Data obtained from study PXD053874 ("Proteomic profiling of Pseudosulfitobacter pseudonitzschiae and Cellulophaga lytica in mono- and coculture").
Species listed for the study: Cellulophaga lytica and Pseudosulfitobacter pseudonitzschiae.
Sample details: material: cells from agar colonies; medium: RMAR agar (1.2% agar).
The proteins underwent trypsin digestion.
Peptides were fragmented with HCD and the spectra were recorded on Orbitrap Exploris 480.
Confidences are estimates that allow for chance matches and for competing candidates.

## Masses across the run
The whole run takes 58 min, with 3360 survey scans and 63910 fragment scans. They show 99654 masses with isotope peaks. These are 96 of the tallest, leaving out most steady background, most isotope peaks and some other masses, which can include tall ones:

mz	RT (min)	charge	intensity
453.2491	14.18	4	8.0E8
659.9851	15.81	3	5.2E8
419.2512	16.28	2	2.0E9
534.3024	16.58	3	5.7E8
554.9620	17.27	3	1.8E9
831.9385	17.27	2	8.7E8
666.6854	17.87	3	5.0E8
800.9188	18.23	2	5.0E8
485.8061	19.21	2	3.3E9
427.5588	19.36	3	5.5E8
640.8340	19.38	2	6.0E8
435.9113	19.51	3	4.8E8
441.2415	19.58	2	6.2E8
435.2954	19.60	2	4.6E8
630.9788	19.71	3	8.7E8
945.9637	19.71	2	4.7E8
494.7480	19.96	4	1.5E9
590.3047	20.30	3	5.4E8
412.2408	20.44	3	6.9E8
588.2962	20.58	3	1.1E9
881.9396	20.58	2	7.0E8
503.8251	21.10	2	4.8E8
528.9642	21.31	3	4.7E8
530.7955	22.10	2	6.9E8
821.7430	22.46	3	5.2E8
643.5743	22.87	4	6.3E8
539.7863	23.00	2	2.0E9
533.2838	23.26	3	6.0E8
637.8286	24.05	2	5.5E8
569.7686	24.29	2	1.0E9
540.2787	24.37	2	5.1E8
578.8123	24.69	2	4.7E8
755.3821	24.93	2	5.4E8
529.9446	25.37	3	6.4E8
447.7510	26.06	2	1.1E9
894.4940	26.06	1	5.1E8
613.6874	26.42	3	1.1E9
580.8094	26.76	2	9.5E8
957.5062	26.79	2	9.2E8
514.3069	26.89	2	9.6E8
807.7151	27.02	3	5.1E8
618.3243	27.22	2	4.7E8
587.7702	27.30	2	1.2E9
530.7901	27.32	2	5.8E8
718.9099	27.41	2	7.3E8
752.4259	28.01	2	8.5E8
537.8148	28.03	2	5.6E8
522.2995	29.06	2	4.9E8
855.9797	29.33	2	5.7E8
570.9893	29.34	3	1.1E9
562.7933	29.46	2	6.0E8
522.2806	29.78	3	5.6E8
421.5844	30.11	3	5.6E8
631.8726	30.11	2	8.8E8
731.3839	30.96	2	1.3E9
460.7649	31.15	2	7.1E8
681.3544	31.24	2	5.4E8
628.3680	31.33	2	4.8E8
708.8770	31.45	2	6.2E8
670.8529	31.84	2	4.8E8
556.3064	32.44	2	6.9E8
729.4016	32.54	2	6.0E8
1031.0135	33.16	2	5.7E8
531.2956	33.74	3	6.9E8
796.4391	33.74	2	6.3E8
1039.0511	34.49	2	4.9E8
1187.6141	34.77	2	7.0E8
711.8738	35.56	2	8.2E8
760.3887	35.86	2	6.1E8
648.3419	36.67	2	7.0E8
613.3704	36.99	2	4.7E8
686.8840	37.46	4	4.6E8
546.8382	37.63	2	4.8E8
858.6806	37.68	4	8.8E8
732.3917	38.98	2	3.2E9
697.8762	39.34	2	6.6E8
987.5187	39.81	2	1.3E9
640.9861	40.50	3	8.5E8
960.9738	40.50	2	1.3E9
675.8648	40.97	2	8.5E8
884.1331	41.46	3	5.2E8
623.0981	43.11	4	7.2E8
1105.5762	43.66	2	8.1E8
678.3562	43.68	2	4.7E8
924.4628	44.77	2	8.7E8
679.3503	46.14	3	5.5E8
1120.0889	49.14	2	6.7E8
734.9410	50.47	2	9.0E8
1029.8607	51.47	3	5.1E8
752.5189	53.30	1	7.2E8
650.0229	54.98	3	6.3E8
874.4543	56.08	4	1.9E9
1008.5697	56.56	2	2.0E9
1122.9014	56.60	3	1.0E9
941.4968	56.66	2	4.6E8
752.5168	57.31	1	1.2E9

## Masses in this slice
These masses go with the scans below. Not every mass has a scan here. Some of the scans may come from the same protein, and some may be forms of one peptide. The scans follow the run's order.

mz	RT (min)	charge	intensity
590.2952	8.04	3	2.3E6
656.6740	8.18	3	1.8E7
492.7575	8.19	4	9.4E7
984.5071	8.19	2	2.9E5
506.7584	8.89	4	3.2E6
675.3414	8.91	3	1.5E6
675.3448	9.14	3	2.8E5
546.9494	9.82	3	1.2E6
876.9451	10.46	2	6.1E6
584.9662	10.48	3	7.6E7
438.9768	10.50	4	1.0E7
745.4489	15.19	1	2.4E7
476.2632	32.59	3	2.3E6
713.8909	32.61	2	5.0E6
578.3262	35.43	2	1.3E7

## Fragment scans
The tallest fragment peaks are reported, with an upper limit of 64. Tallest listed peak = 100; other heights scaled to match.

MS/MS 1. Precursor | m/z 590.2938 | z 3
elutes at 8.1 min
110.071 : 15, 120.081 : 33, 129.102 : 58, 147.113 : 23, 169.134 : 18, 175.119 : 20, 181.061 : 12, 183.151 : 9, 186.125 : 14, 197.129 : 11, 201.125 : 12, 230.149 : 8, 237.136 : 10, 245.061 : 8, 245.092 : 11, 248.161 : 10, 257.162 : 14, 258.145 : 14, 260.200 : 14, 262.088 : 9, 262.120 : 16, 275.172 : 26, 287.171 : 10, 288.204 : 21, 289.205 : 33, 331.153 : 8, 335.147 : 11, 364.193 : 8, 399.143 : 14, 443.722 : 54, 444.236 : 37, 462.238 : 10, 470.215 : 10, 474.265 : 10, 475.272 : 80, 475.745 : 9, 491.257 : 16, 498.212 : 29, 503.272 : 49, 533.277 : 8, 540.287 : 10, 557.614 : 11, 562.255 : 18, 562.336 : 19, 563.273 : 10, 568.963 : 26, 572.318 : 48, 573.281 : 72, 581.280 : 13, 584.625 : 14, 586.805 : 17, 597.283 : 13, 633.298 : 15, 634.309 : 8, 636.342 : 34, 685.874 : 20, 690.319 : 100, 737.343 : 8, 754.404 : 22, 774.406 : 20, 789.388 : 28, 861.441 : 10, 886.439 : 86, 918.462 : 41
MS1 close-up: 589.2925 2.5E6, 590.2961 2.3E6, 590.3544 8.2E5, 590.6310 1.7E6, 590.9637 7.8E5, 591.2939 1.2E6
Candidate: NM[Oxidation]HVVTGKPVGAGGSEGR
Confidence: good
Peak assignments:
110.071 : 15 <imm H>, 120.081 : 33 <?>, 129.102 : 58 <?>, 147.113 : 23 <?>, 169.134 : 18 <?>, 175.119 : 20 <y(1)>, 181.061 : 12 <?>, 183.151 : 9 <?>, 186.125 : 14 <?>, 197.129 : 11 <?>, 201.125 : 12 <?>, 230.149 : 8 <?>, 237.136 : 10 <?>, 245.061 : 8 <b(2)-NH3>, 245.092 : 11 <?>, 248.161 : 10 <?>, 257.162 : 14 <?>, 258.145 : 14 <VTG internal>, 260.200 : 14 <?>, 262.088 : 9 <b(2)>, 262.120 : 16 <?>, 275.172 : 26 <?>, 287.171 : 10 <TGK internal>, 288.204 : 21 <?>, 289.205 : 33 <?>, 331.153 : 8 <?>, 335.147 : 11 <b(3)-CH4SO>, 364.193 : 8 <?>, 399.143 : 14 <b(3)>, 443.722 : 54 <y(10) 2+>, 444.236 : 37 <?>, 462.238 : 10 <?>, 470.215 : 10 <a(4)>, 474.265 : 10 <?>, 475.272 : 80 <?>, 475.745 : 9 <?>, 491.257 : 16 <?>, 498.212 : 29 <b(4)>, 503.272 : 49 <y(16) 3+>, 533.277 : 8 <?>, 540.287 : 10 <b(10) 2+>, 557.614 : 11 <?>, 562.255 : 18 <y(6)>, 562.336 : 19 <?>, 563.273 : 10 <?>, 568.963 : 26 <parent-CH4SO 3+>, 572.318 : 48 <?>, 573.281 : 72 <?>, 581.280 : 13 <?>, 584.625 : 14 <parent-NH3 3+>, 586.805 : 17 <y(13) 2+>, 597.283 : 13 <b(5)>, 633.298 : 15 <y(7)>, 634.309 : 8 <?>, 636.342 : 34 <y(14) 2+>, 685.874 : 20 <y(15) 2+>, 690.319 : 100 <y(8)>, 737.343 : 8 <b(7)-H2O>, 754.404 : 22 <y(16) 2+>, 774.406 : 20 <?>, 789.388 : 28 <y(9)>, 861.441 : 10 <?>, 886.439 : 86 <y(10)>, 918.462 : 41 <?>

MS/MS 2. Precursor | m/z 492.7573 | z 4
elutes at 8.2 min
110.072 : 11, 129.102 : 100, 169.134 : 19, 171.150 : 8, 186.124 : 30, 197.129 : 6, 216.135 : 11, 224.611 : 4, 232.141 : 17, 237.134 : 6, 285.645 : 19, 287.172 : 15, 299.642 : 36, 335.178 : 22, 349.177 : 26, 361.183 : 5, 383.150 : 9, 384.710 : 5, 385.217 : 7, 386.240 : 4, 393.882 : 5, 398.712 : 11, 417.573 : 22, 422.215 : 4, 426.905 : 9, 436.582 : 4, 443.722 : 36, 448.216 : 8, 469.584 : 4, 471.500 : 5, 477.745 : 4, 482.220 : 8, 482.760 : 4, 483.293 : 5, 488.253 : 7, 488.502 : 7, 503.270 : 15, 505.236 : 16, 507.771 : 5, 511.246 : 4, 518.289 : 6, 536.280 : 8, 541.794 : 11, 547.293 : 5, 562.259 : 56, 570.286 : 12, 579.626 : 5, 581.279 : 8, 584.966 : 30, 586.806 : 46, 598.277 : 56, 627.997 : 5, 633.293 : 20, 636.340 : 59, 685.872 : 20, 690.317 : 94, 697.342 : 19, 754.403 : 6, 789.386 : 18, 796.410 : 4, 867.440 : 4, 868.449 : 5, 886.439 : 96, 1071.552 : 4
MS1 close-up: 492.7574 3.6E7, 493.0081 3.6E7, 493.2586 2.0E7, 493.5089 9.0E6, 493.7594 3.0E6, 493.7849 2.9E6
Against scan 1, this peptide measures about 199.14 Da heavier. The peaks in common include scan 1's y(9), y(10), y(10) 2+, y(13) 2+, y(14) 2+, y(15) 2+, y(16) 2+ and y(16) 3+. Moved by the same mass: that scan's b(3) to 598.277 (b(5) here), b(4) to 697.342 (b(6) here), b(5) to 796.410 (b(7) here).
Candidate: SKNMHVVTGKPVGAGGSEGR
Confidence: firm
Peak assignments:
110.072 : 11 <imm H>, 129.102 : 100 <?>, 169.134 : 19 <PV-CO internal>, 171.150 : 8 <?>, 186.124 : 30 <GK internal>, 197.129 : 6 <PV internal>, 216.135 : 11 <b(2)>, 224.611 : 4 <y(4) 2+>, 232.141 : 17 <y(2)>, 237.134 : 6 <HV internal>, 285.645 : 19 <?>, 287.172 : 15 <TGK internal>, 299.642 : 36 <b(5) 2+>, 335.178 : 22 <?>, 349.177 : 26 <b(6) 2+>, 361.183 : 5 <y(3)>, 383.150 : 9 <NMH internal>, 384.710 : 5 <?>, 385.217 : 7 <?>, 386.240 : 4 <VTGK internal>, 393.882 : 5 <b(11) 3+>, 398.712 : 11 <b(7) 2+>, 417.573 : 22 <?>, 422.215 : 4 <?>, 426.905 : 9 <b(12) 3+>, 436.582 : 4 <?>, 443.722 : 36 <y(10) 2+>, 448.216 : 8 <y(4)>, 469.584 : 4 <?>, 471.500 : 5 <?>, 477.745 : 4 <b(9) 2+>, 482.220 : 8 <NMHV internal>, 482.760 : 4 <?>, 483.293 : 5 <?>, 488.253 : 7 <parent-H2O 4+>, 488.502 : 7 <parent-NH3 4+>, 503.270 : 15 <y(16) 3+>, 505.236 : 16 <y(5)>, 507.771 : 5 <y(11) 2+>, 511.246 : 4 <KNMH internal>, 518.289 : 6 <?>, 536.280 : 8 <y(12) 2+>, 541.794 : 11 <b(10) 2+>, 547.293 : 5 <?>, 562.259 : 56 <y(6)>, 570.286 : 12 <a(5)>, 579.626 : 5 <b(18) 3+>, 581.279 : 8 <?>, 584.966 : 30 <y(18) 3+>, 586.806 : 46 <y(13) 2+>, 598.277 : 56 <b(5)>, 627.997 : 5 <?>, 633.293 : 20 <y(7)>, 636.340 : 59 <y(14) 2+>, 685.872 : 20 <y(15) 2+>, 690.317 : 94 <y(8)>, 697.342 : 19 <b(6)>, 754.403 : 6 <y(16) 2+>, 789.386 : 18 <y(9)>, 796.410 : 4 <b(7)>, 867.440 : 4 <?>, 868.449 : 5 <?>, 886.439 : 96 <y(10)>, 1071.552 : 4 <y(12)>

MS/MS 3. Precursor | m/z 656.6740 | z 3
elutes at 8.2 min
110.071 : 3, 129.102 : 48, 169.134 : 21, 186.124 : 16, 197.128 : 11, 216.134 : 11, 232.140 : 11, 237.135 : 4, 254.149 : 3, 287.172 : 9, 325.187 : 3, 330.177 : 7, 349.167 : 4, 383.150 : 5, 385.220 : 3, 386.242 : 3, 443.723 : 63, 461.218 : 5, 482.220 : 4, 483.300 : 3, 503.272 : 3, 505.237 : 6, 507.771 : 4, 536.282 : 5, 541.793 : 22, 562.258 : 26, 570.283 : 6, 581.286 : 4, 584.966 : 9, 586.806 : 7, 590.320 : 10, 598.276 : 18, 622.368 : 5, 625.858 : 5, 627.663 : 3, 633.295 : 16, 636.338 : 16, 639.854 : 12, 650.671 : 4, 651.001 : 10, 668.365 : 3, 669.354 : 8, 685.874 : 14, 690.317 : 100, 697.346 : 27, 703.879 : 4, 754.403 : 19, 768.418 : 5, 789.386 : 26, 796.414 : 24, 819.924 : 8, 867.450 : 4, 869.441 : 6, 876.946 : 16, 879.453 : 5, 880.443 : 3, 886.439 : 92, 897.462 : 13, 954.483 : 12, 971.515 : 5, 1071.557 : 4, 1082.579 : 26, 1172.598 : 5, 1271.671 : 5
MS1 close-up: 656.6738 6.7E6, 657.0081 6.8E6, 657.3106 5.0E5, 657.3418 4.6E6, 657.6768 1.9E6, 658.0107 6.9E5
Same neutral mass as scan 2, in a different charge state and at about the same time. Recurring here: scan 2's y(11) 2+, y(12), y(12) 2+, y(13) 2+, y(14) 2+, y(15) 2+, y(16) 2+ and y(18) 3+.
Candidate: SKNMHVVTGKPVGAGGSEGR
Confidence: firm
Peak assignments:
110.071 : 3 <imm H>, 129.102 : 48 <?>, 169.134 : 21 <PV-CO internal>, 186.124 : 16 <GK internal>, 197.128 : 11 <PV internal>, 216.134 : 11 <b(2)>, 232.140 : 11 <y(2)>, 237.135 : 4 <HV internal>, 254.149 : 3 <PVG internal>, 287.172 : 9 <TGK internal>, 325.187 : 3 <PVGA internal>, 330.177 : 7 <b(3)>, 349.167 : 4 <?>, 383.150 : 5 <NMH internal>, 385.220 : 3 <?>, 386.242 : 3 <VTGK internal>, 443.723 : 63 <y(10) 2+>, 461.218 : 5 <b(4)>, 482.220 : 4 <NMHV internal>, 483.300 : 3 <?>, 503.272 : 3 <?>, 505.237 : 6 <y(5)>, 507.771 : 4 <y(11) 2+>, 536.282 : 5 <y(12) 2+>, 541.793 : 22 <b(10) 2+>, 562.258 : 26 <y(6)>, 570.283 : 6 <a(5)>, 581.286 : 4 <?>, 584.966 : 9 <y(18) 3+>, 586.806 : 7 <y(13) 2+>, 590.320 : 10 <b(11) 2+>, 598.276 : 18 <b(5)>, 622.368 : 5 <?>, 625.858 : 5 <?>, 627.663 : 3 <y(19) 3+>, 633.295 : 16 <y(7)>, 636.338 : 16 <y(14) 2+>, 639.854 : 12 <b(12) 2+>, 650.671 : 4 <parent-H2O 3+>, 651.001 : 10 <parent-NH3 3+>, 668.365 : 3 <b(13) 2+>, 669.354 : 8 <a(6)>, 685.874 : 14 <y(15) 2+>, 690.317 : 100 <y(8)>, 697.346 : 27 <b(6)>, 703.879 : 4 <b(14) 2+>, 754.403 : 19 <y(16) 2+>, 768.418 : 5 <a(7)>, 789.386 : 26 <y(9)>, 796.414 : 24 <b(7)>, 819.924 : 8 <y(17) 2+>, 867.450 : 4 <?>, 869.441 : 6 <?>, 876.946 : 16 <y(18) 2+>, 879.453 : 5 <b(8)-H2O>, 880.443 : 3 <b(8)-NH3>, 886.439 : 92 <y(10)>, 897.462 : 13 <b(8)>, 954.483 : 12 <b(9)>, 971.515 : 5 <?>, 1071.557 : 4 <y(12)>, 1082.579 : 26 <b(10)>, 1172.598 : 5 <y(13)>, 1271.671 : 5 <y(14)>

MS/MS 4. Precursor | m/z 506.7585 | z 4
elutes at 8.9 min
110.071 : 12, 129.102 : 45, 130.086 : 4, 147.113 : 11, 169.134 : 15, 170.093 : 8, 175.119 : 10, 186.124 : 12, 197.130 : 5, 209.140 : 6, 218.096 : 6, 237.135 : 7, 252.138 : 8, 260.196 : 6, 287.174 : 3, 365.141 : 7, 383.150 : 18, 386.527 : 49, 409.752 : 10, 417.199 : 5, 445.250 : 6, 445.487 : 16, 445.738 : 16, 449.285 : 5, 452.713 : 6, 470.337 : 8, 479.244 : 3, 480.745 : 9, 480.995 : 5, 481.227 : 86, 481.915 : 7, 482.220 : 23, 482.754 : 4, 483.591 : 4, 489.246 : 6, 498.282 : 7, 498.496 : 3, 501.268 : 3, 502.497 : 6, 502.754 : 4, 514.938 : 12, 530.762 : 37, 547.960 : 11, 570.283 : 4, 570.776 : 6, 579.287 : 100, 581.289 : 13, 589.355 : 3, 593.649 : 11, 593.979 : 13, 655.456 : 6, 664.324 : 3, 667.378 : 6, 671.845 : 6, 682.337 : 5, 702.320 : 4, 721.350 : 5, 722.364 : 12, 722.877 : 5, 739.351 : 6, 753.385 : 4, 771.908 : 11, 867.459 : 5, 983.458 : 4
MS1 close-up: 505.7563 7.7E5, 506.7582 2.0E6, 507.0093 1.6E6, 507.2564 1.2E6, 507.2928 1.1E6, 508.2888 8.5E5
Candidate: NMHVVTGKPVGAGGSEGRDR
Confidence: firm
Peak assignments:
110.071 : 12 <imm H>, 129.102 : 45 <?>, 130.086 : 4 <?>, 147.113 : 11 <?>, 169.134 : 15 <PV-CO internal>, 170.093 : 8 <?>, 175.119 : 10 <y(1)>, 186.124 : 12 <GK internal>, 197.130 : 5 <PV internal>, 209.140 : 6 <HV-CO internal>, 218.096 : 6 <a(2)>, 237.135 : 7 <HV internal>, 252.138 : 8 <y(4) 2+>, 260.196 : 6 <?>, 287.174 : 3 <TGK internal>, 365.141 : 7 <b(3)-H2O>, 383.150 : 18 <b(3)>, 386.527 : 49 <y(12) 3+>, 409.752 : 10 <?>, 417.199 : 5 <y(8) 2+>, 445.250 : 6 <?>, 445.487 : 16 <y(18) 4+>, 445.738 : 16 <y(18) 4+ isotope>, 449.285 : 5 <?>, 452.713 : 6 <y(9) 2+>, 470.337 : 8 <?>, 479.244 : 3 <?>, 480.745 : 9 <?>, 480.995 : 5 <?>, 481.227 : 86 <y(10) 2+>, 481.915 : 7 <y(15) 3+>, 482.220 : 23 <b(4)>, 482.754 : 4 <b(9) 2+>, 483.591 : 4 <?>, 489.246 : 6 <?>, 498.282 : 7 <?>, 498.496 : 3 <?>, 501.268 : 3 <?>, 502.497 : 6 <parent-NH3 4+>, 502.754 : 4 <?>, 514.938 : 12 <y(16) 3+>, 530.762 : 37 <y(11) 2+>, 547.960 : 11 <y(17) 3+>, 570.283 : 4 <y(12)-H2O 2+>, 570.776 : 6 <y(12)-NH3 2+>, 579.287 : 100 <y(12) 2+>, 581.289 : 13 <b(5)>, 589.355 : 3 <?>, 593.649 : 11 <y(18) 3+>, 593.979 : 13 <y(18) 3+ isotope>, 655.456 : 6 <?>, 664.324 : 3 <b(6)-H2O>, 667.378 : 6 <?>, 671.845 : 6 <y(14) 2+>, 682.337 : 5 <b(6)>, 702.320 : 4 <y(6)-NH3>, 721.350 : 5 <b(7)-H2O>, 722.364 : 12 <y(15) 2+>, 722.877 : 5 <?>, 739.351 : 6 <b(7)>, 753.385 : 4 <?>, 771.908 : 11 <y(16) 2+>, 867.459 : 5 <b(8)>, 983.458 : 4 <?>

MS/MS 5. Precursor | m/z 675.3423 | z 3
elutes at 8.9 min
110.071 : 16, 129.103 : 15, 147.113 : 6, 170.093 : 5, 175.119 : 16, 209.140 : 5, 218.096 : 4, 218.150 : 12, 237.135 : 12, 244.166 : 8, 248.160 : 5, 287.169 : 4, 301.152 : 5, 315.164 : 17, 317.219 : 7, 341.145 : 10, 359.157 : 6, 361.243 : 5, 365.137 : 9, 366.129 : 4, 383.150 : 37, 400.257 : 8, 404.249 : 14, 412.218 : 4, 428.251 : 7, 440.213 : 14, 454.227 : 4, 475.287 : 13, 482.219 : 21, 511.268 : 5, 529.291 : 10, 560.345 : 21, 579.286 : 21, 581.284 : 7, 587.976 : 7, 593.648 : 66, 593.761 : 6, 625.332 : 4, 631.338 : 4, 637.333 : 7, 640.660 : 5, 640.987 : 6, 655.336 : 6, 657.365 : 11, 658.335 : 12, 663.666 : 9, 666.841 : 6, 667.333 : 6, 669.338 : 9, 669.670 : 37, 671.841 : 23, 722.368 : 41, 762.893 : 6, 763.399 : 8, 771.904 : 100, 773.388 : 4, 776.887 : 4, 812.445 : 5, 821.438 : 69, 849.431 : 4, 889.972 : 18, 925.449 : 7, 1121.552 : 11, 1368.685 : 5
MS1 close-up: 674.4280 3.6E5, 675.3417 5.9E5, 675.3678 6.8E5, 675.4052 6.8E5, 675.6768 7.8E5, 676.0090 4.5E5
Same neutral mass as scan 4, at another charge and at about the same time. Shared peaks include that scan's b(4), b(5), y(1), y(12) 2+, y(14) 2+, y(15) 2+, y(16) 2+ and y(18) 3+.
Candidate: NMHVVTGKPVGAGGSEGRDR
Confidence: good
Peak assignments:
110.071 : 16 <imm H>, 129.103 : 15 <?>, 147.113 : 6 <?>, 170.093 : 5 <?>, 175.119 : 16 <y(1)>, 209.140 : 5 <HV-CO internal>, 218.096 : 4 <a(2)>, 218.150 : 12 <?>, 237.135 : 12 <HV internal>, 244.166 : 8 <?>, 248.160 : 5 <?>, 287.169 : 4 <TGK internal>, 301.152 : 5 <?>, 315.164 : 17 <?>, 317.219 : 7 <?>, 341.145 : 10 <?>, 359.157 : 6 <?>, 361.243 : 5 <?>, 365.137 : 9 <b(3)-H2O>, 366.129 : 4 <?>, 383.150 : 37 <b(3)>, 400.257 : 8 <?>, 404.249 : 14 <?>, 412.218 : 4 <?>, 428.251 : 7 <?>, 440.213 : 14 <?>, 454.227 : 4 <a(4)>, 475.287 : 13 <?>, 482.219 : 21 <b(4)>, 511.268 : 5 <?>, 529.291 : 10 <?>, 560.345 : 21 <?>, 579.286 : 21 <y(12) 2+>, 581.284 : 7 <b(5)>, 587.976 : 7 <?>, 593.648 : 66 <y(18) 3+>, 593.761 : 6 <?>, 625.332 : 4 <?>, 631.338 : 4 <?>, 637.333 : 7 <?>, 640.660 : 5 <?>, 640.987 : 6 <?>, 655.336 : 6 <?>, 657.365 : 11 <?>, 658.335 : 12 <?>, 663.666 : 9 <?>, 666.841 : 6 <?>, 667.333 : 6 <?>, 669.338 : 9 <parent-H2O 3+>, 669.670 : 37 <parent-NH3 3+>, 671.841 : 23 <y(14) 2+>, 722.368 : 41 <y(15) 2+>, 762.893 : 6 <y(16)-H2O 2+>, 763.399 : 8 <y(16)-NH3 2+>, 771.904 : 100 <y(16) 2+>, 773.388 : 4 <?>, 776.887 : 4 <?>, 812.445 : 5 <?>, 821.438 : 69 <y(17) 2+>, 849.431 : 4 <b(8)-H2O>, 889.972 : 18 <y(18) 2+>, 925.449 : 7 <b(19) 2+>, 1121.552 : 11 <?>, 1368.685 : 5 <?>

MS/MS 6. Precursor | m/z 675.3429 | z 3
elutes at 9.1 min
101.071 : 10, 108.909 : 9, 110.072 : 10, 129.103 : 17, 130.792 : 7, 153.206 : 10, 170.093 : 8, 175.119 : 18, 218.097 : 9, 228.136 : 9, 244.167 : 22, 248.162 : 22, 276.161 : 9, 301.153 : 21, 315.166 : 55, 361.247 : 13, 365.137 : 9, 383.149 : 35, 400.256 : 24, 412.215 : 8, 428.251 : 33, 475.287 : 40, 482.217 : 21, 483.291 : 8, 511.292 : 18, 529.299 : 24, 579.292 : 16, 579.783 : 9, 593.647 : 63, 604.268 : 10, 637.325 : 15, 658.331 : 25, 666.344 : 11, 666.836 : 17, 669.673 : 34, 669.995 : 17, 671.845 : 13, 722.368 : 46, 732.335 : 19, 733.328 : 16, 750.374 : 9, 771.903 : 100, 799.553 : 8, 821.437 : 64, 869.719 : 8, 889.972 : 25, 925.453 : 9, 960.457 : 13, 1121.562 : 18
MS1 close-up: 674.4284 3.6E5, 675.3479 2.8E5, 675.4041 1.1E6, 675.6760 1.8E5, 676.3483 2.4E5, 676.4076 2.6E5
Same precursor as scan 5 and at about the same time. Recurring here: scan 5's y(1), y(12) 2+, y(14) 2+, y(15) 2+, y(16) 2+, y(17) 2+, y(18) 2+ and y(18) 3+.
Candidate: NMHVVTGKPVGAGGSEGRDR
Confidence: good
Peak assignments:
101.071 : 10 <?>, 108.909 : 9 <?>, 110.072 : 10 <imm H>, 129.103 : 17 <?>, 130.792 : 7 <?>, 153.206 : 10 <?>, 170.093 : 8 <?>, 175.119 : 18 <y(1)>, 218.097 : 9 <a(2)>, 228.136 : 9 <VGA internal>, 244.167 : 22 <?>, 248.162 : 22 <?>, 276.161 : 9 <?>, 301.153 : 21 <?>, 315.166 : 55 <?>, 361.247 : 13 <?>, 365.137 : 9 <b(3)-H2O>, 383.149 : 35 <b(3)>, 400.256 : 24 <?>, 412.215 : 8 <?>, 428.251 : 33 <?>, 475.287 : 40 <?>, 482.217 : 21 <b(4)>, 483.291 : 8 <?>, 511.292 : 18 <?>, 529.299 : 24 <?>, 579.292 : 16 <y(12) 2+>, 579.783 : 9 <?>, 593.647 : 63 <y(18) 3+>, 604.268 : 10 <?>, 637.325 : 15 <y(19) 3+>, 658.331 : 25 <?>, 666.344 : 11 <?>, 666.836 : 17 <?>, 669.673 : 34 <?>, 669.995 : 17 <?>, 671.845 : 13 <y(14) 2+>, 722.368 : 46 <y(15) 2+>, 732.335 : 19 <?>, 733.328 : 16 <?>, 750.374 : 9 <?>, 771.903 : 100 <y(16) 2+>, 799.553 : 8 <?>, 821.437 : 64 <y(17) 2+>, 869.719 : 8 <?>, 889.972 : 25 <y(18) 2+>, 925.453 : 9 <b(19) 2+>, 960.457 : 13 <?>, 1121.562 : 18 <?>

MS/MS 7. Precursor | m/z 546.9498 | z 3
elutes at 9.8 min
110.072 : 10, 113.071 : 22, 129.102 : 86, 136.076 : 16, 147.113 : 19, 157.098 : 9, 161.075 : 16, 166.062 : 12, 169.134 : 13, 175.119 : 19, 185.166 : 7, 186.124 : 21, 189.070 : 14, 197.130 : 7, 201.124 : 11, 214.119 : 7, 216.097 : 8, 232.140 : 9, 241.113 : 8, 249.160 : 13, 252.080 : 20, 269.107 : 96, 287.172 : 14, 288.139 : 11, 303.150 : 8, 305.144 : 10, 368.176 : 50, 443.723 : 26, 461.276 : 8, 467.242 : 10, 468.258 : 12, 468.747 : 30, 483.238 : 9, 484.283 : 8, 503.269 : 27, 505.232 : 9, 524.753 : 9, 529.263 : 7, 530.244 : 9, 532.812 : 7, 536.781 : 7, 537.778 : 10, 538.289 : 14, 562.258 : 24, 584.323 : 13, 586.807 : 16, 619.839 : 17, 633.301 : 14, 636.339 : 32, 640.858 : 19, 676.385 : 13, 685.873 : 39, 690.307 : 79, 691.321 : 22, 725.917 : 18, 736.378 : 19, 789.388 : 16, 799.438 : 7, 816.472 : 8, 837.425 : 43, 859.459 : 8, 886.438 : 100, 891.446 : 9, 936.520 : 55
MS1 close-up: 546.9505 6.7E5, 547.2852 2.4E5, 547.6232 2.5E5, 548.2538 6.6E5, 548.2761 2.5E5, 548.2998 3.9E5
Against scan 2, this peptide measures about 329.17 Da lighter. Recurring here: that scan's y(7), y(9), y(10), y(10) 2+, y(13) 2+, y(14) 2+, y(15) 2+ and y(16) 3+. Shifted by that mass: scan 2's b(5) to 269.107 (b(2) here), b(6) to 368.176 (b(3) here), b(7) to 467.242 (b(4) here).
Candidate: MHVVTGKPVGAGGSEGR
Confidence: firm
Peak assignments:
110.072 : 10 <imm H>, 113.071 : 22 <?>, 129.102 : 86 <VG-CO internal>, 136.076 : 16 <?>, 147.113 : 19 <?>, 157.098 : 9 <VG internal>, 161.075 : 16 <?>, 166.062 : 12 <?>, 169.134 : 13 <PV-CO internal>, 175.119 : 19 <y(1)>, 185.166 : 7 <?>, 186.124 : 21 <GK internal>, 189.070 : 14 <?>, 197.130 : 7 <PV internal>, 201.124 : 11 <VT internal>, 214.119 : 7 <?>, 216.097 : 8 <y(4)-NH3 2+>, 232.140 : 9 <y(2)>, 241.113 : 8 <a(2)>, 249.160 : 13 <?>, 252.080 : 20 <?>, 269.107 : 96 <b(2)>, 287.172 : 14 <TGK internal>, 288.139 : 11 <?>, 303.150 : 8 <?>, 305.144 : 10 <?>, 368.176 : 50 <b(3)>, 443.723 : 26 <y(10) 2+>, 461.276 : 8 <?>, 467.242 : 10 <b(4)>, 468.258 : 12 <?>, 468.747 : 30 <?>, 483.238 : 9 <?>, 484.283 : 8 <?>, 503.269 : 27 <y(16) 3+>, 505.232 : 9 <y(5)>, 524.753 : 9 <?>, 529.263 : 7 <?>, 530.244 : 9 <?>, 532.812 : 7 <?>, 536.781 : 7 <?>, 537.778 : 10 <?>, 538.289 : 14 <?>, 562.258 : 24 <y(6)>, 584.323 : 13 <?>, 586.807 : 16 <y(13) 2+>, 619.839 : 17 <?>, 633.301 : 14 <y(7)>, 636.339 : 32 <y(14) 2+>, 640.858 : 19 <?>, 676.385 : 13 <?>, 685.873 : 39 <y(15) 2+>, 690.307 : 79 <?>, 691.321 : 22 <?>, 725.917 : 18 <?>, 736.378 : 19 <b(7)-NH3>, 789.388 : 16 <y(9)>, 799.438 : 7 <?>, 816.472 : 8 <?>, 837.425 : 43 <?>, 859.459 : 8 <?>, 886.438 : 100 <y(10)>, 891.446 : 9 <?>, 936.520 : 55 <?>

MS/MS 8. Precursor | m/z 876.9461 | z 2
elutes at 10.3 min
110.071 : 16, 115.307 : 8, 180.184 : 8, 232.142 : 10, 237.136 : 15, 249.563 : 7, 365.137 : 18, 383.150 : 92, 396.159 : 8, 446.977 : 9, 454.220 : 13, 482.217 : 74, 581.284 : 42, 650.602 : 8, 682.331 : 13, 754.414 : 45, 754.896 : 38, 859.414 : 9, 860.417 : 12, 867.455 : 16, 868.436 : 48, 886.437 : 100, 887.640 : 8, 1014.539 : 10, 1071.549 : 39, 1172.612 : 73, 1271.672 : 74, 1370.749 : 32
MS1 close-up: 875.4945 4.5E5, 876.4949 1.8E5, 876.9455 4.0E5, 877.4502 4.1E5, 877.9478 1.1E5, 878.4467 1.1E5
Compared with scan 7, this peptide measures about 114.05 Da heavier. Recurring here: scan 7's y(2) and y(10). Shifted by that mass: scan 7's b(2) to 383.150 (b(3) here), b(3) to 482.217 (b(4) here), b(4) to 581.284 (b(5) here).
Candidate: NMHVVTGKPVGAGGSEGR
Confidence: good
Peak assignments:
110.071 : 16 <imm H>, 115.307 : 8 <?>, 180.184 : 8 <?>, 232.142 : 10 <y(2)>, 237.136 : 15 <HV internal>, 249.563 : 7 <?>, 365.137 : 18 <b(3)-H2O>, 383.150 : 92 <b(3)>, 396.159 : 8 <?>, 446.977 : 9 <?>, 454.220 : 13 <a(4)>, 482.217 : 74 <b(4)>, 581.284 : 42 <b(5)>, 650.602 : 8 <?>, 682.331 : 13 <b(6)>, 754.414 : 45 <y(16) 2+>, 754.896 : 38 <?>, 859.414 : 9 <?>, 860.417 : 12 <?>, 867.455 : 16 <b(8)>, 868.436 : 48 <parent-NH3 2+>, 886.437 : 100 <y(10)>, 887.640 : 8 <?>, 1014.539 : 10 <y(11)>, 1071.549 : 39 <y(12)>, 1172.612 : 73 <y(13)>, 1271.672 : 74 <y(14)>, 1370.749 : 32 <y(15)>

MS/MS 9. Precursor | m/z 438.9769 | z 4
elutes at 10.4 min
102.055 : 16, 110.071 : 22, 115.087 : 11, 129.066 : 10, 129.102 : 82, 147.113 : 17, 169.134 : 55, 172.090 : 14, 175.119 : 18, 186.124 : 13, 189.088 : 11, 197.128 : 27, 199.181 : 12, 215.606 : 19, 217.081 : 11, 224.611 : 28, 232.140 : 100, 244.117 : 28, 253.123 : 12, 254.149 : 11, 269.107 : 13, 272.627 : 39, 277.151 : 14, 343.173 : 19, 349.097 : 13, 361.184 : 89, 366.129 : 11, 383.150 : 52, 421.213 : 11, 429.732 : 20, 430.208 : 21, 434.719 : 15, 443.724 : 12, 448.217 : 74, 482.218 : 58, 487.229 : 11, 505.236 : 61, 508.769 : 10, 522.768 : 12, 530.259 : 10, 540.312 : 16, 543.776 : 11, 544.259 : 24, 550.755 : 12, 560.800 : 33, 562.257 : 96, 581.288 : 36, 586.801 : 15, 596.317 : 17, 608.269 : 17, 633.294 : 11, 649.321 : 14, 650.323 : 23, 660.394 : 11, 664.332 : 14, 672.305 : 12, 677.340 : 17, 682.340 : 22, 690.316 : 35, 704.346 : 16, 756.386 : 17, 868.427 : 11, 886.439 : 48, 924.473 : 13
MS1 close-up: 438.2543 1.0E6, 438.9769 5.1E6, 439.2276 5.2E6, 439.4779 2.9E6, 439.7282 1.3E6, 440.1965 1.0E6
The same neutral mass as scan 8, at another charge and at about the same time. Recurring here: that scan's b(3), b(4), b(5), b(6), y(2) and y(10).
Candidate: NMHVVTGKPVGAGGSEGR
Confidence: firm
Peak assignments:
102.055 : 16 <imm E>, 110.071 : 22 <imm H>, 115.087 : 11 <?>, 129.066 : 10 <GA internal>, 129.102 : 82 <?>, 147.113 : 17 <?>, 169.134 : 55 <PV-CO internal>, 172.090 : 14 <y(3)-H2O 2+>, 175.119 : 18 <y(1)>, 186.124 : 13 <GK internal>, 189.088 : 11 <SE-CO internal>, 197.128 : 27 <PV internal>, 199.181 : 12 <?>, 215.606 : 19 <y(4)-H2O 2+>, 217.081 : 11 <SE internal>, 224.611 : 28 <y(4) 2+>, 232.140 : 100 <y(2)>, 244.117 : 28 <y(5)-H2O 2+>, 253.123 : 12 <y(5) 2+>, 254.149 : 11 <PVG internal>, 269.107 : 13 <MH internal>, 272.627 : 39 <y(6)-H2O 2+>, 277.151 : 14 <?>, 343.173 : 19 <y(3)-H2O>, 349.097 : 13 <?>, 361.184 : 89 <y(3)>, 366.129 : 11 <?>, 383.150 : 52 <b(3)>, 421.213 : 11 <?>, 429.732 : 20 <?>, 430.208 : 21 <y(4)-H2O>, 434.719 : 15 <parent-NH3 4+>, 443.724 : 12 <y(10) 2+>, 448.217 : 74 <y(4)>, 482.218 : 58 <b(4)>, 487.229 : 11 <y(5)-H2O>, 505.236 : 61 <y(5)>, 508.769 : 10 <?>, 522.768 : 12 <?>, 530.259 : 10 <?>, 540.312 : 16 <?>, 543.776 : 11 <?>, 544.259 : 24 <?>, 550.755 : 12 <?>, 560.800 : 33 <b(11) 2+>, 562.257 : 96 <y(6)>, 581.288 : 36 <b(5)>, 586.801 : 15 <y(13) 2+>, 596.317 : 17 <b(12) 2+>, 608.269 : 17 <?>, 633.294 : 11 <y(7)>, 649.321 : 14 <?>, 650.323 : 23 <?>, 660.394 : 11 <?>, 664.332 : 14 <b(6)-H2O>, 672.305 : 12 <y(8)-H2O>, 677.340 : 17 <?>, 682.340 : 22 <b(6)>, 690.316 : 35 <y(8)>, 704.346 : 16 <?>, 756.386 : 17 <?>, 868.427 : 11 <y(10)-H2O>, 886.439 : 48 <y(10)>, 924.473 : 13 <?>

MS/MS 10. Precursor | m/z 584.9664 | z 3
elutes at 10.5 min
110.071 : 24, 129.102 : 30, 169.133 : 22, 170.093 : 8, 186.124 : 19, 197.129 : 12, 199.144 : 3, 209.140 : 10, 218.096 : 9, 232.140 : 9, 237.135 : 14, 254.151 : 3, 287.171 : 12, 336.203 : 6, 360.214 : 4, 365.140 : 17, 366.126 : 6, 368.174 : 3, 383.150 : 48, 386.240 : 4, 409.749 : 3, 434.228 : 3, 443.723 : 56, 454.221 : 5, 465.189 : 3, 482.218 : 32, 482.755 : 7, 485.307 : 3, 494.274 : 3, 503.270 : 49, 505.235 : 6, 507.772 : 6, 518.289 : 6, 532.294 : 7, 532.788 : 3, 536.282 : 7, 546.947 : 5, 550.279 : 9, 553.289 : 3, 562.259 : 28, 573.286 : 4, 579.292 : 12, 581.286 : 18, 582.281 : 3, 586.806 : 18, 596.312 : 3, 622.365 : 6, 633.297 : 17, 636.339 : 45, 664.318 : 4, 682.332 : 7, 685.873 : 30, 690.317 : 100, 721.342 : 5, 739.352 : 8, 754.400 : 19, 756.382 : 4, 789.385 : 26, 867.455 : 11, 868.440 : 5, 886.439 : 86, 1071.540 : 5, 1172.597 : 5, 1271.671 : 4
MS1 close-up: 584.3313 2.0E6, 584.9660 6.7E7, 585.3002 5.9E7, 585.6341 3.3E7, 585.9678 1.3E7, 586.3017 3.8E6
The same neutral mass as scan 8, in a different charge state and at about the same time. Recurring here: that scan's b(5), b(6), b(8), y(2), y(10), y(13), y(14) and y(16) 2+.
Candidate: NMHVVTGKPVGAGGSEGR
Confidence: firm
Peak assignments:
110.071 : 24 <imm H>, 129.102 : 30 <?>, 169.133 : 22 <PV-CO internal>, 170.093 : 8 <?>, 186.124 : 19 <GK internal>, 197.129 : 12 <PV internal>, 199.144 : 3 <VV internal>, 209.140 : 10 <HV-CO internal>, 218.096 : 9 <a(2)>, 232.140 : 9 <y(2)>, 237.135 : 14 <HV internal>, 254.151 : 3 <PVG internal>, 287.171 : 12 <TGK internal>, 336.203 : 6 <HVV internal>, 360.214 : 4 <?>, 365.140 : 17 <b(3)-H2O>, 366.126 : 6 <b(3)-NH3>, 368.174 : 3 <MHV internal>, 383.150 : 48 <b(3)>, 386.240 : 4 <VTGK internal>, 409.749 : 3 <?>, 434.228 : 3 <b(8) 2+>, 443.723 : 56 <y(10) 2+>, 454.221 : 5 <a(4)>, 465.189 : 3 <b(4)-NH3>, 482.218 : 32 <b(4)>, 482.755 : 7 <b(9) 2+>, 485.307 : 3 <?>, 494.274 : 3 <?>, 503.270 : 49 <y(16) 3+>, 505.235 : 6 <y(5)>, 507.772 : 6 <y(11) 2+>, 518.289 : 6 <?>, 532.294 : 7 <b(10) 2+>, 532.788 : 3 <?>, 536.282 : 7 <y(12) 2+>, 546.947 : 5 <y(17) 3+>, 550.279 : 9 <?>, 553.289 : 3 <a(5)>, 562.259 : 28 <y(6)>, 573.286 : 4 <?>, 579.292 : 12 <parent-NH3 3+>, 581.286 : 18 <b(5)>, 582.281 : 3 <?>, 586.806 : 18 <y(13) 2+>, 596.312 : 3 <b(12) 2+>, 622.365 : 6 <?>, 633.297 : 17 <y(7)>, 636.339 : 45 <y(14) 2+>, 664.318 : 4 <b(6)-H2O>, 682.332 : 7 <b(6)>, 685.873 : 30 <y(15) 2+>, 690.317 : 100 <y(8)>, 721.342 : 5 <b(7)-H2O>, 739.352 : 8 <b(7)>, 754.400 : 19 <y(16) 2+>, 756.382 : 4 <?>, 789.385 : 26 <y(9)>, 867.455 : 11 <b(8)>, 868.440 : 5 <?>, 886.439 : 86 <y(10)>, 1071.540 : 5 <?>, 1172.597 : 5 <y(13)>, 1271.671 : 4 <y(14)>

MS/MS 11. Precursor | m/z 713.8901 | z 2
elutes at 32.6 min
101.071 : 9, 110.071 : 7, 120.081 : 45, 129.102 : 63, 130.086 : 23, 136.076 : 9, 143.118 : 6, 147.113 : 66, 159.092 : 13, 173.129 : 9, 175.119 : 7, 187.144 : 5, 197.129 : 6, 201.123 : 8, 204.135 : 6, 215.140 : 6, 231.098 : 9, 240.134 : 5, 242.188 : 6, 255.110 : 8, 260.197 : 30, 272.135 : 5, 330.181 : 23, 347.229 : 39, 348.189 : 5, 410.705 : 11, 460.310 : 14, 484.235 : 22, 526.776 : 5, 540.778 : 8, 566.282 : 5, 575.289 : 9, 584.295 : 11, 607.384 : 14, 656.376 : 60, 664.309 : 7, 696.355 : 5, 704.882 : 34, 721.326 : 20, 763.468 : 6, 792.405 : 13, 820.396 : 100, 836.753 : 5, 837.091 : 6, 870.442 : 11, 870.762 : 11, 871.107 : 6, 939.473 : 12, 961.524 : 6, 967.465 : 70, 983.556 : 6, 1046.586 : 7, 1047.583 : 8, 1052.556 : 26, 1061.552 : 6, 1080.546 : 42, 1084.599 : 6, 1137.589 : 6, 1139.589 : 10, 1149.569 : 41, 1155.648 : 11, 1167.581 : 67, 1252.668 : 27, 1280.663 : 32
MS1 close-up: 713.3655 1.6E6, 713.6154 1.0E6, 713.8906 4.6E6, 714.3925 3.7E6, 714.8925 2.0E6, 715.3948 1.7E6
Candidate: DRATGYGVFLSIK
Confidence: firm
Peak assignments:
101.071 : 9 <?>, 110.071 : 7 <?>, 120.081 : 45 <imm F>, 129.102 : 63 <y(1)-H2O>, 130.086 : 23 <y(1)-NH3>, 136.076 : 9 <imm Y>, 143.118 : 6 <?>, 147.113 : 66 <y(1)>, 159.092 : 13 <?>, 173.129 : 9 <LS-CO internal>, 175.119 : 7 <?>, 187.144 : 5 <?>, 197.129 : 6 <?>, 201.123 : 8 <LS internal>, 204.135 : 6 <?>, 215.140 : 6 <?>, 231.098 : 9 <?>, 240.134 : 5 <?>, 242.188 : 6 <y(2)-H2O>, 255.110 : 8 <b(2)-NH3>, 260.197 : 30 <y(2)>, 272.135 : 5 <b(2)>, 330.181 : 23 <?>, 347.229 : 39 <y(3)>, 348.189 : 5 <?>, 410.705 : 11 <b(8) 2+>, 460.310 : 14 <y(4)>, 484.235 : 22 <b(9) 2+>, 526.776 : 5 <?>, 540.778 : 8 <b(10) 2+>, 566.282 : 5 <?>, 575.289 : 9 <b(11)-H2O 2+>, 584.295 : 11 <b(11) 2+>, 607.384 : 14 <y(5)>, 656.376 : 60 <y(12) 2+>, 664.309 : 7 <b(6)>, 696.355 : 5 <?>, 704.882 : 34 <parent-H2O 2+>, 721.326 : 20 <b(7)>, 763.468 : 6 <y(7)>, 792.405 : 13 <a(8)>, 820.396 : 100 <b(8)>, 836.753 : 5 <?>, 837.091 : 6 <?>, 870.442 : 11 <?>, 870.762 : 11 <?>, 871.107 : 6 <?>, 939.473 : 12 <a(9)>, 961.524 : 6 <?>, 967.465 : 70 <b(9)>, 983.556 : 6 <y(9)>, 1046.586 : 7 <?>, 1047.583 : 8 <?>, 1052.556 : 26 <a(10)>, 1061.552 : 6 <?>, 1080.546 : 42 <b(10)>, 1084.599 : 6 <y(10)>, 1137.589 : 6 <?>, 1139.589 : 10 <a(11)>, 1149.569 : 41 <b(11)-H2O>, 1155.648 : 11 <y(11)>, 1167.581 : 67 <b(11)>, 1252.668 : 27 <a(12)>, 1280.663 : 32 <b(12)>

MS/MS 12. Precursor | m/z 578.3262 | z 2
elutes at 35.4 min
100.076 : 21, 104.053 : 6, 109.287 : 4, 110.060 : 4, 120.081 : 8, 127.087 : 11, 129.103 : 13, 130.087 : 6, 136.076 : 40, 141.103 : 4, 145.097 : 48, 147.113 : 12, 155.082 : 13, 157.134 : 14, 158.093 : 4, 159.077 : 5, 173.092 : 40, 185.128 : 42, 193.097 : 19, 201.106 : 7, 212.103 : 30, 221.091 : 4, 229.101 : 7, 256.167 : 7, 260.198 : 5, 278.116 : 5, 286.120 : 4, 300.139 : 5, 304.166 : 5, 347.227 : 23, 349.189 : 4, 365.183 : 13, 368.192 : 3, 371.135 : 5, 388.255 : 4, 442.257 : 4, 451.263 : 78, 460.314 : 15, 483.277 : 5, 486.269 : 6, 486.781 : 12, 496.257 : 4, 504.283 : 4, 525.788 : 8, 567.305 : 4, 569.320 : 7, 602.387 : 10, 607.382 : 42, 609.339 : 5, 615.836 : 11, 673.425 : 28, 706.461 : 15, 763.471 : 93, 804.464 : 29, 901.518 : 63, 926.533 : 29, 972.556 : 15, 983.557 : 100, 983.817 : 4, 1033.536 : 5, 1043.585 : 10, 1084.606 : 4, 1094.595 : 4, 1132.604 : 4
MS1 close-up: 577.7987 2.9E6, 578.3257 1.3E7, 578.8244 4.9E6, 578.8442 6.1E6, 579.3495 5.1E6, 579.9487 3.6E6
Compared with scan 11, the neutral mass is about 271.13 Da lighter. The peaks in common include that scan's y(1), y(2), y(3), y(4), y(5), y(7), y(9) and y(10).
Candidate: ATGYGVFLSIK
Confidence: firm
Peak assignments:
100.076 : 21 <?>, 104.053 : 6 <?>, 109.287 : 4 <?>, 110.060 : 4 <?>, 120.081 : 8 <imm F>, 127.087 : 11 <?>, 129.103 : 13 <y(1)-H2O>, 130.087 : 6 <y(1)-NH3>, 136.076 : 40 <imm Y>, 141.103 : 4 <?>, 145.097 : 48 <a(2)>, 147.113 : 12 <y(1)>, 155.082 : 13 <b(2)-H2O>, 157.134 : 14 <?>, 158.093 : 4 <?>, 159.077 : 5 <TG internal>, 173.092 : 40 <b(2)>, 185.128 : 42 <?>, 193.097 : 19 <GY-CO internal>, 201.106 : 7 <?>, 212.103 : 30 <b(3)-H2O>, 221.091 : 4 <GY internal>, 229.101 : 7 <?>, 256.167 : 7 <?>, 260.198 : 5 <y(2)>, 278.116 : 5 <GYG internal>, 286.120 : 4 <?>, 300.139 : 5 <?>, 304.166 : 5 <GVF internal>, 347.227 : 23 <y(3)>, 349.189 : 4 <?>, 365.183 : 13 <?>, 368.192 : 3 <?>, 371.135 : 5 <?>, 388.255 : 4 <?>, 442.257 : 4 <?>, 451.263 : 78 <?>, 460.314 : 15 <y(4)>, 483.277 : 5 <y(9)-H2O 2+>, 486.269 : 6 <?>, 486.781 : 12 <?>, 496.257 : 4 <?>, 504.283 : 4 <?>, 525.788 : 8 <?>, 567.305 : 4 <?>, 569.320 : 7 <parent-H2O 2+>, 602.387 : 10 <?>, 607.382 : 42 <y(5)>, 609.339 : 5 <?>, 615.836 : 11 <?>, 673.425 : 28 <?>, 706.461 : 15 <?>, 763.471 : 93 <y(7)>, 804.464 : 29 <?>, 901.518 : 63 <?>, 926.533 : 29 <y(8)>, 972.556 : 15 <?>, 983.557 : 100 <y(9)>, 983.817 : 4 <?>, 1033.536 : 5 <?>, 1043.585 : 10 <?>, 1084.606 : 4 <y(10)>, 1094.595 : 4 <?>, 1132.604 : 4 <?>
Probably co-isolated: LAAPMATLLGAK (2+), giving 185.128 (b(2)), 256.167 (b(3)), 388.255 (y(4)), 602.387 (y(6)), 673.425 (y(7)), 804.464 (y(8)), 901.518 (y(9)), 972.556 (y(10))

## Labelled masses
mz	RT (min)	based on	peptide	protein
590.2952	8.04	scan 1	NM[Oxidation]HVVTGKPVGAGGSEGR	Glutamate dehydrogenase (F0RFP1)
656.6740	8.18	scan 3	SKNMHVVTGKPVGAGGSEGR	Glutamate dehydrogenase (F0RFP1)
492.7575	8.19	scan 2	SKNMHVVTGKPVGAGGSEGR	Glutamate dehydrogenase (F0RFP1)
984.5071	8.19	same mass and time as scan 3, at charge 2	SKNMHVVTGKPVGAGGSEGR	Glutamate dehydrogenase (F0RFP1)
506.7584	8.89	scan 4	NMHVVTGKPVGAGGSEGRDR	Glutamate dehydrogenase (F0RFP1)
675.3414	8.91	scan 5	NMHVVTGKPVGAGGSEGRDR	Glutamate dehydrogenase (F0RFP1)
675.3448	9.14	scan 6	NMHVVTGKPVGAGGSEGRDR	Glutamate dehydrogenase (F0RFP1)
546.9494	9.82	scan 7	MHVVTGKPVGAGGSEGR	Glutamate dehydrogenase (F0RFP1)
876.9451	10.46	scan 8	NMHVVTGKPVGAGGSEGR	Glutamate dehydrogenase (F0RFP1)
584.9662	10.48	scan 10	NMHVVTGKPVGAGGSEGR	Glutamate dehydrogenase (F0RFP1)
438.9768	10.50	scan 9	NMHVVTGKPVGAGGSEGR	Glutamate dehydrogenase (F0RFP1)
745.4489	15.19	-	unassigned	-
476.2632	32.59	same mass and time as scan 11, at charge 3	DRATGYGVFLSIK	Glutamate dehydrogenase (F0RFP1)
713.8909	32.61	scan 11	DRATGYGVFLSIK	Glutamate dehydrogenase (F0RFP1)
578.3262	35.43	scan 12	ATGYGVFLSIK	Glutamate dehydrogenase (F0RFP1)

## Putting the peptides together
- Scans 1, 2, 3, 4, 5, 6, 7, 8, 9, 10, 11 and 12: 6 peptides of Glutamate dehydrogenase (Celly_1161, F0RFP1). These scans cover residues 177-209 of its 427 residues.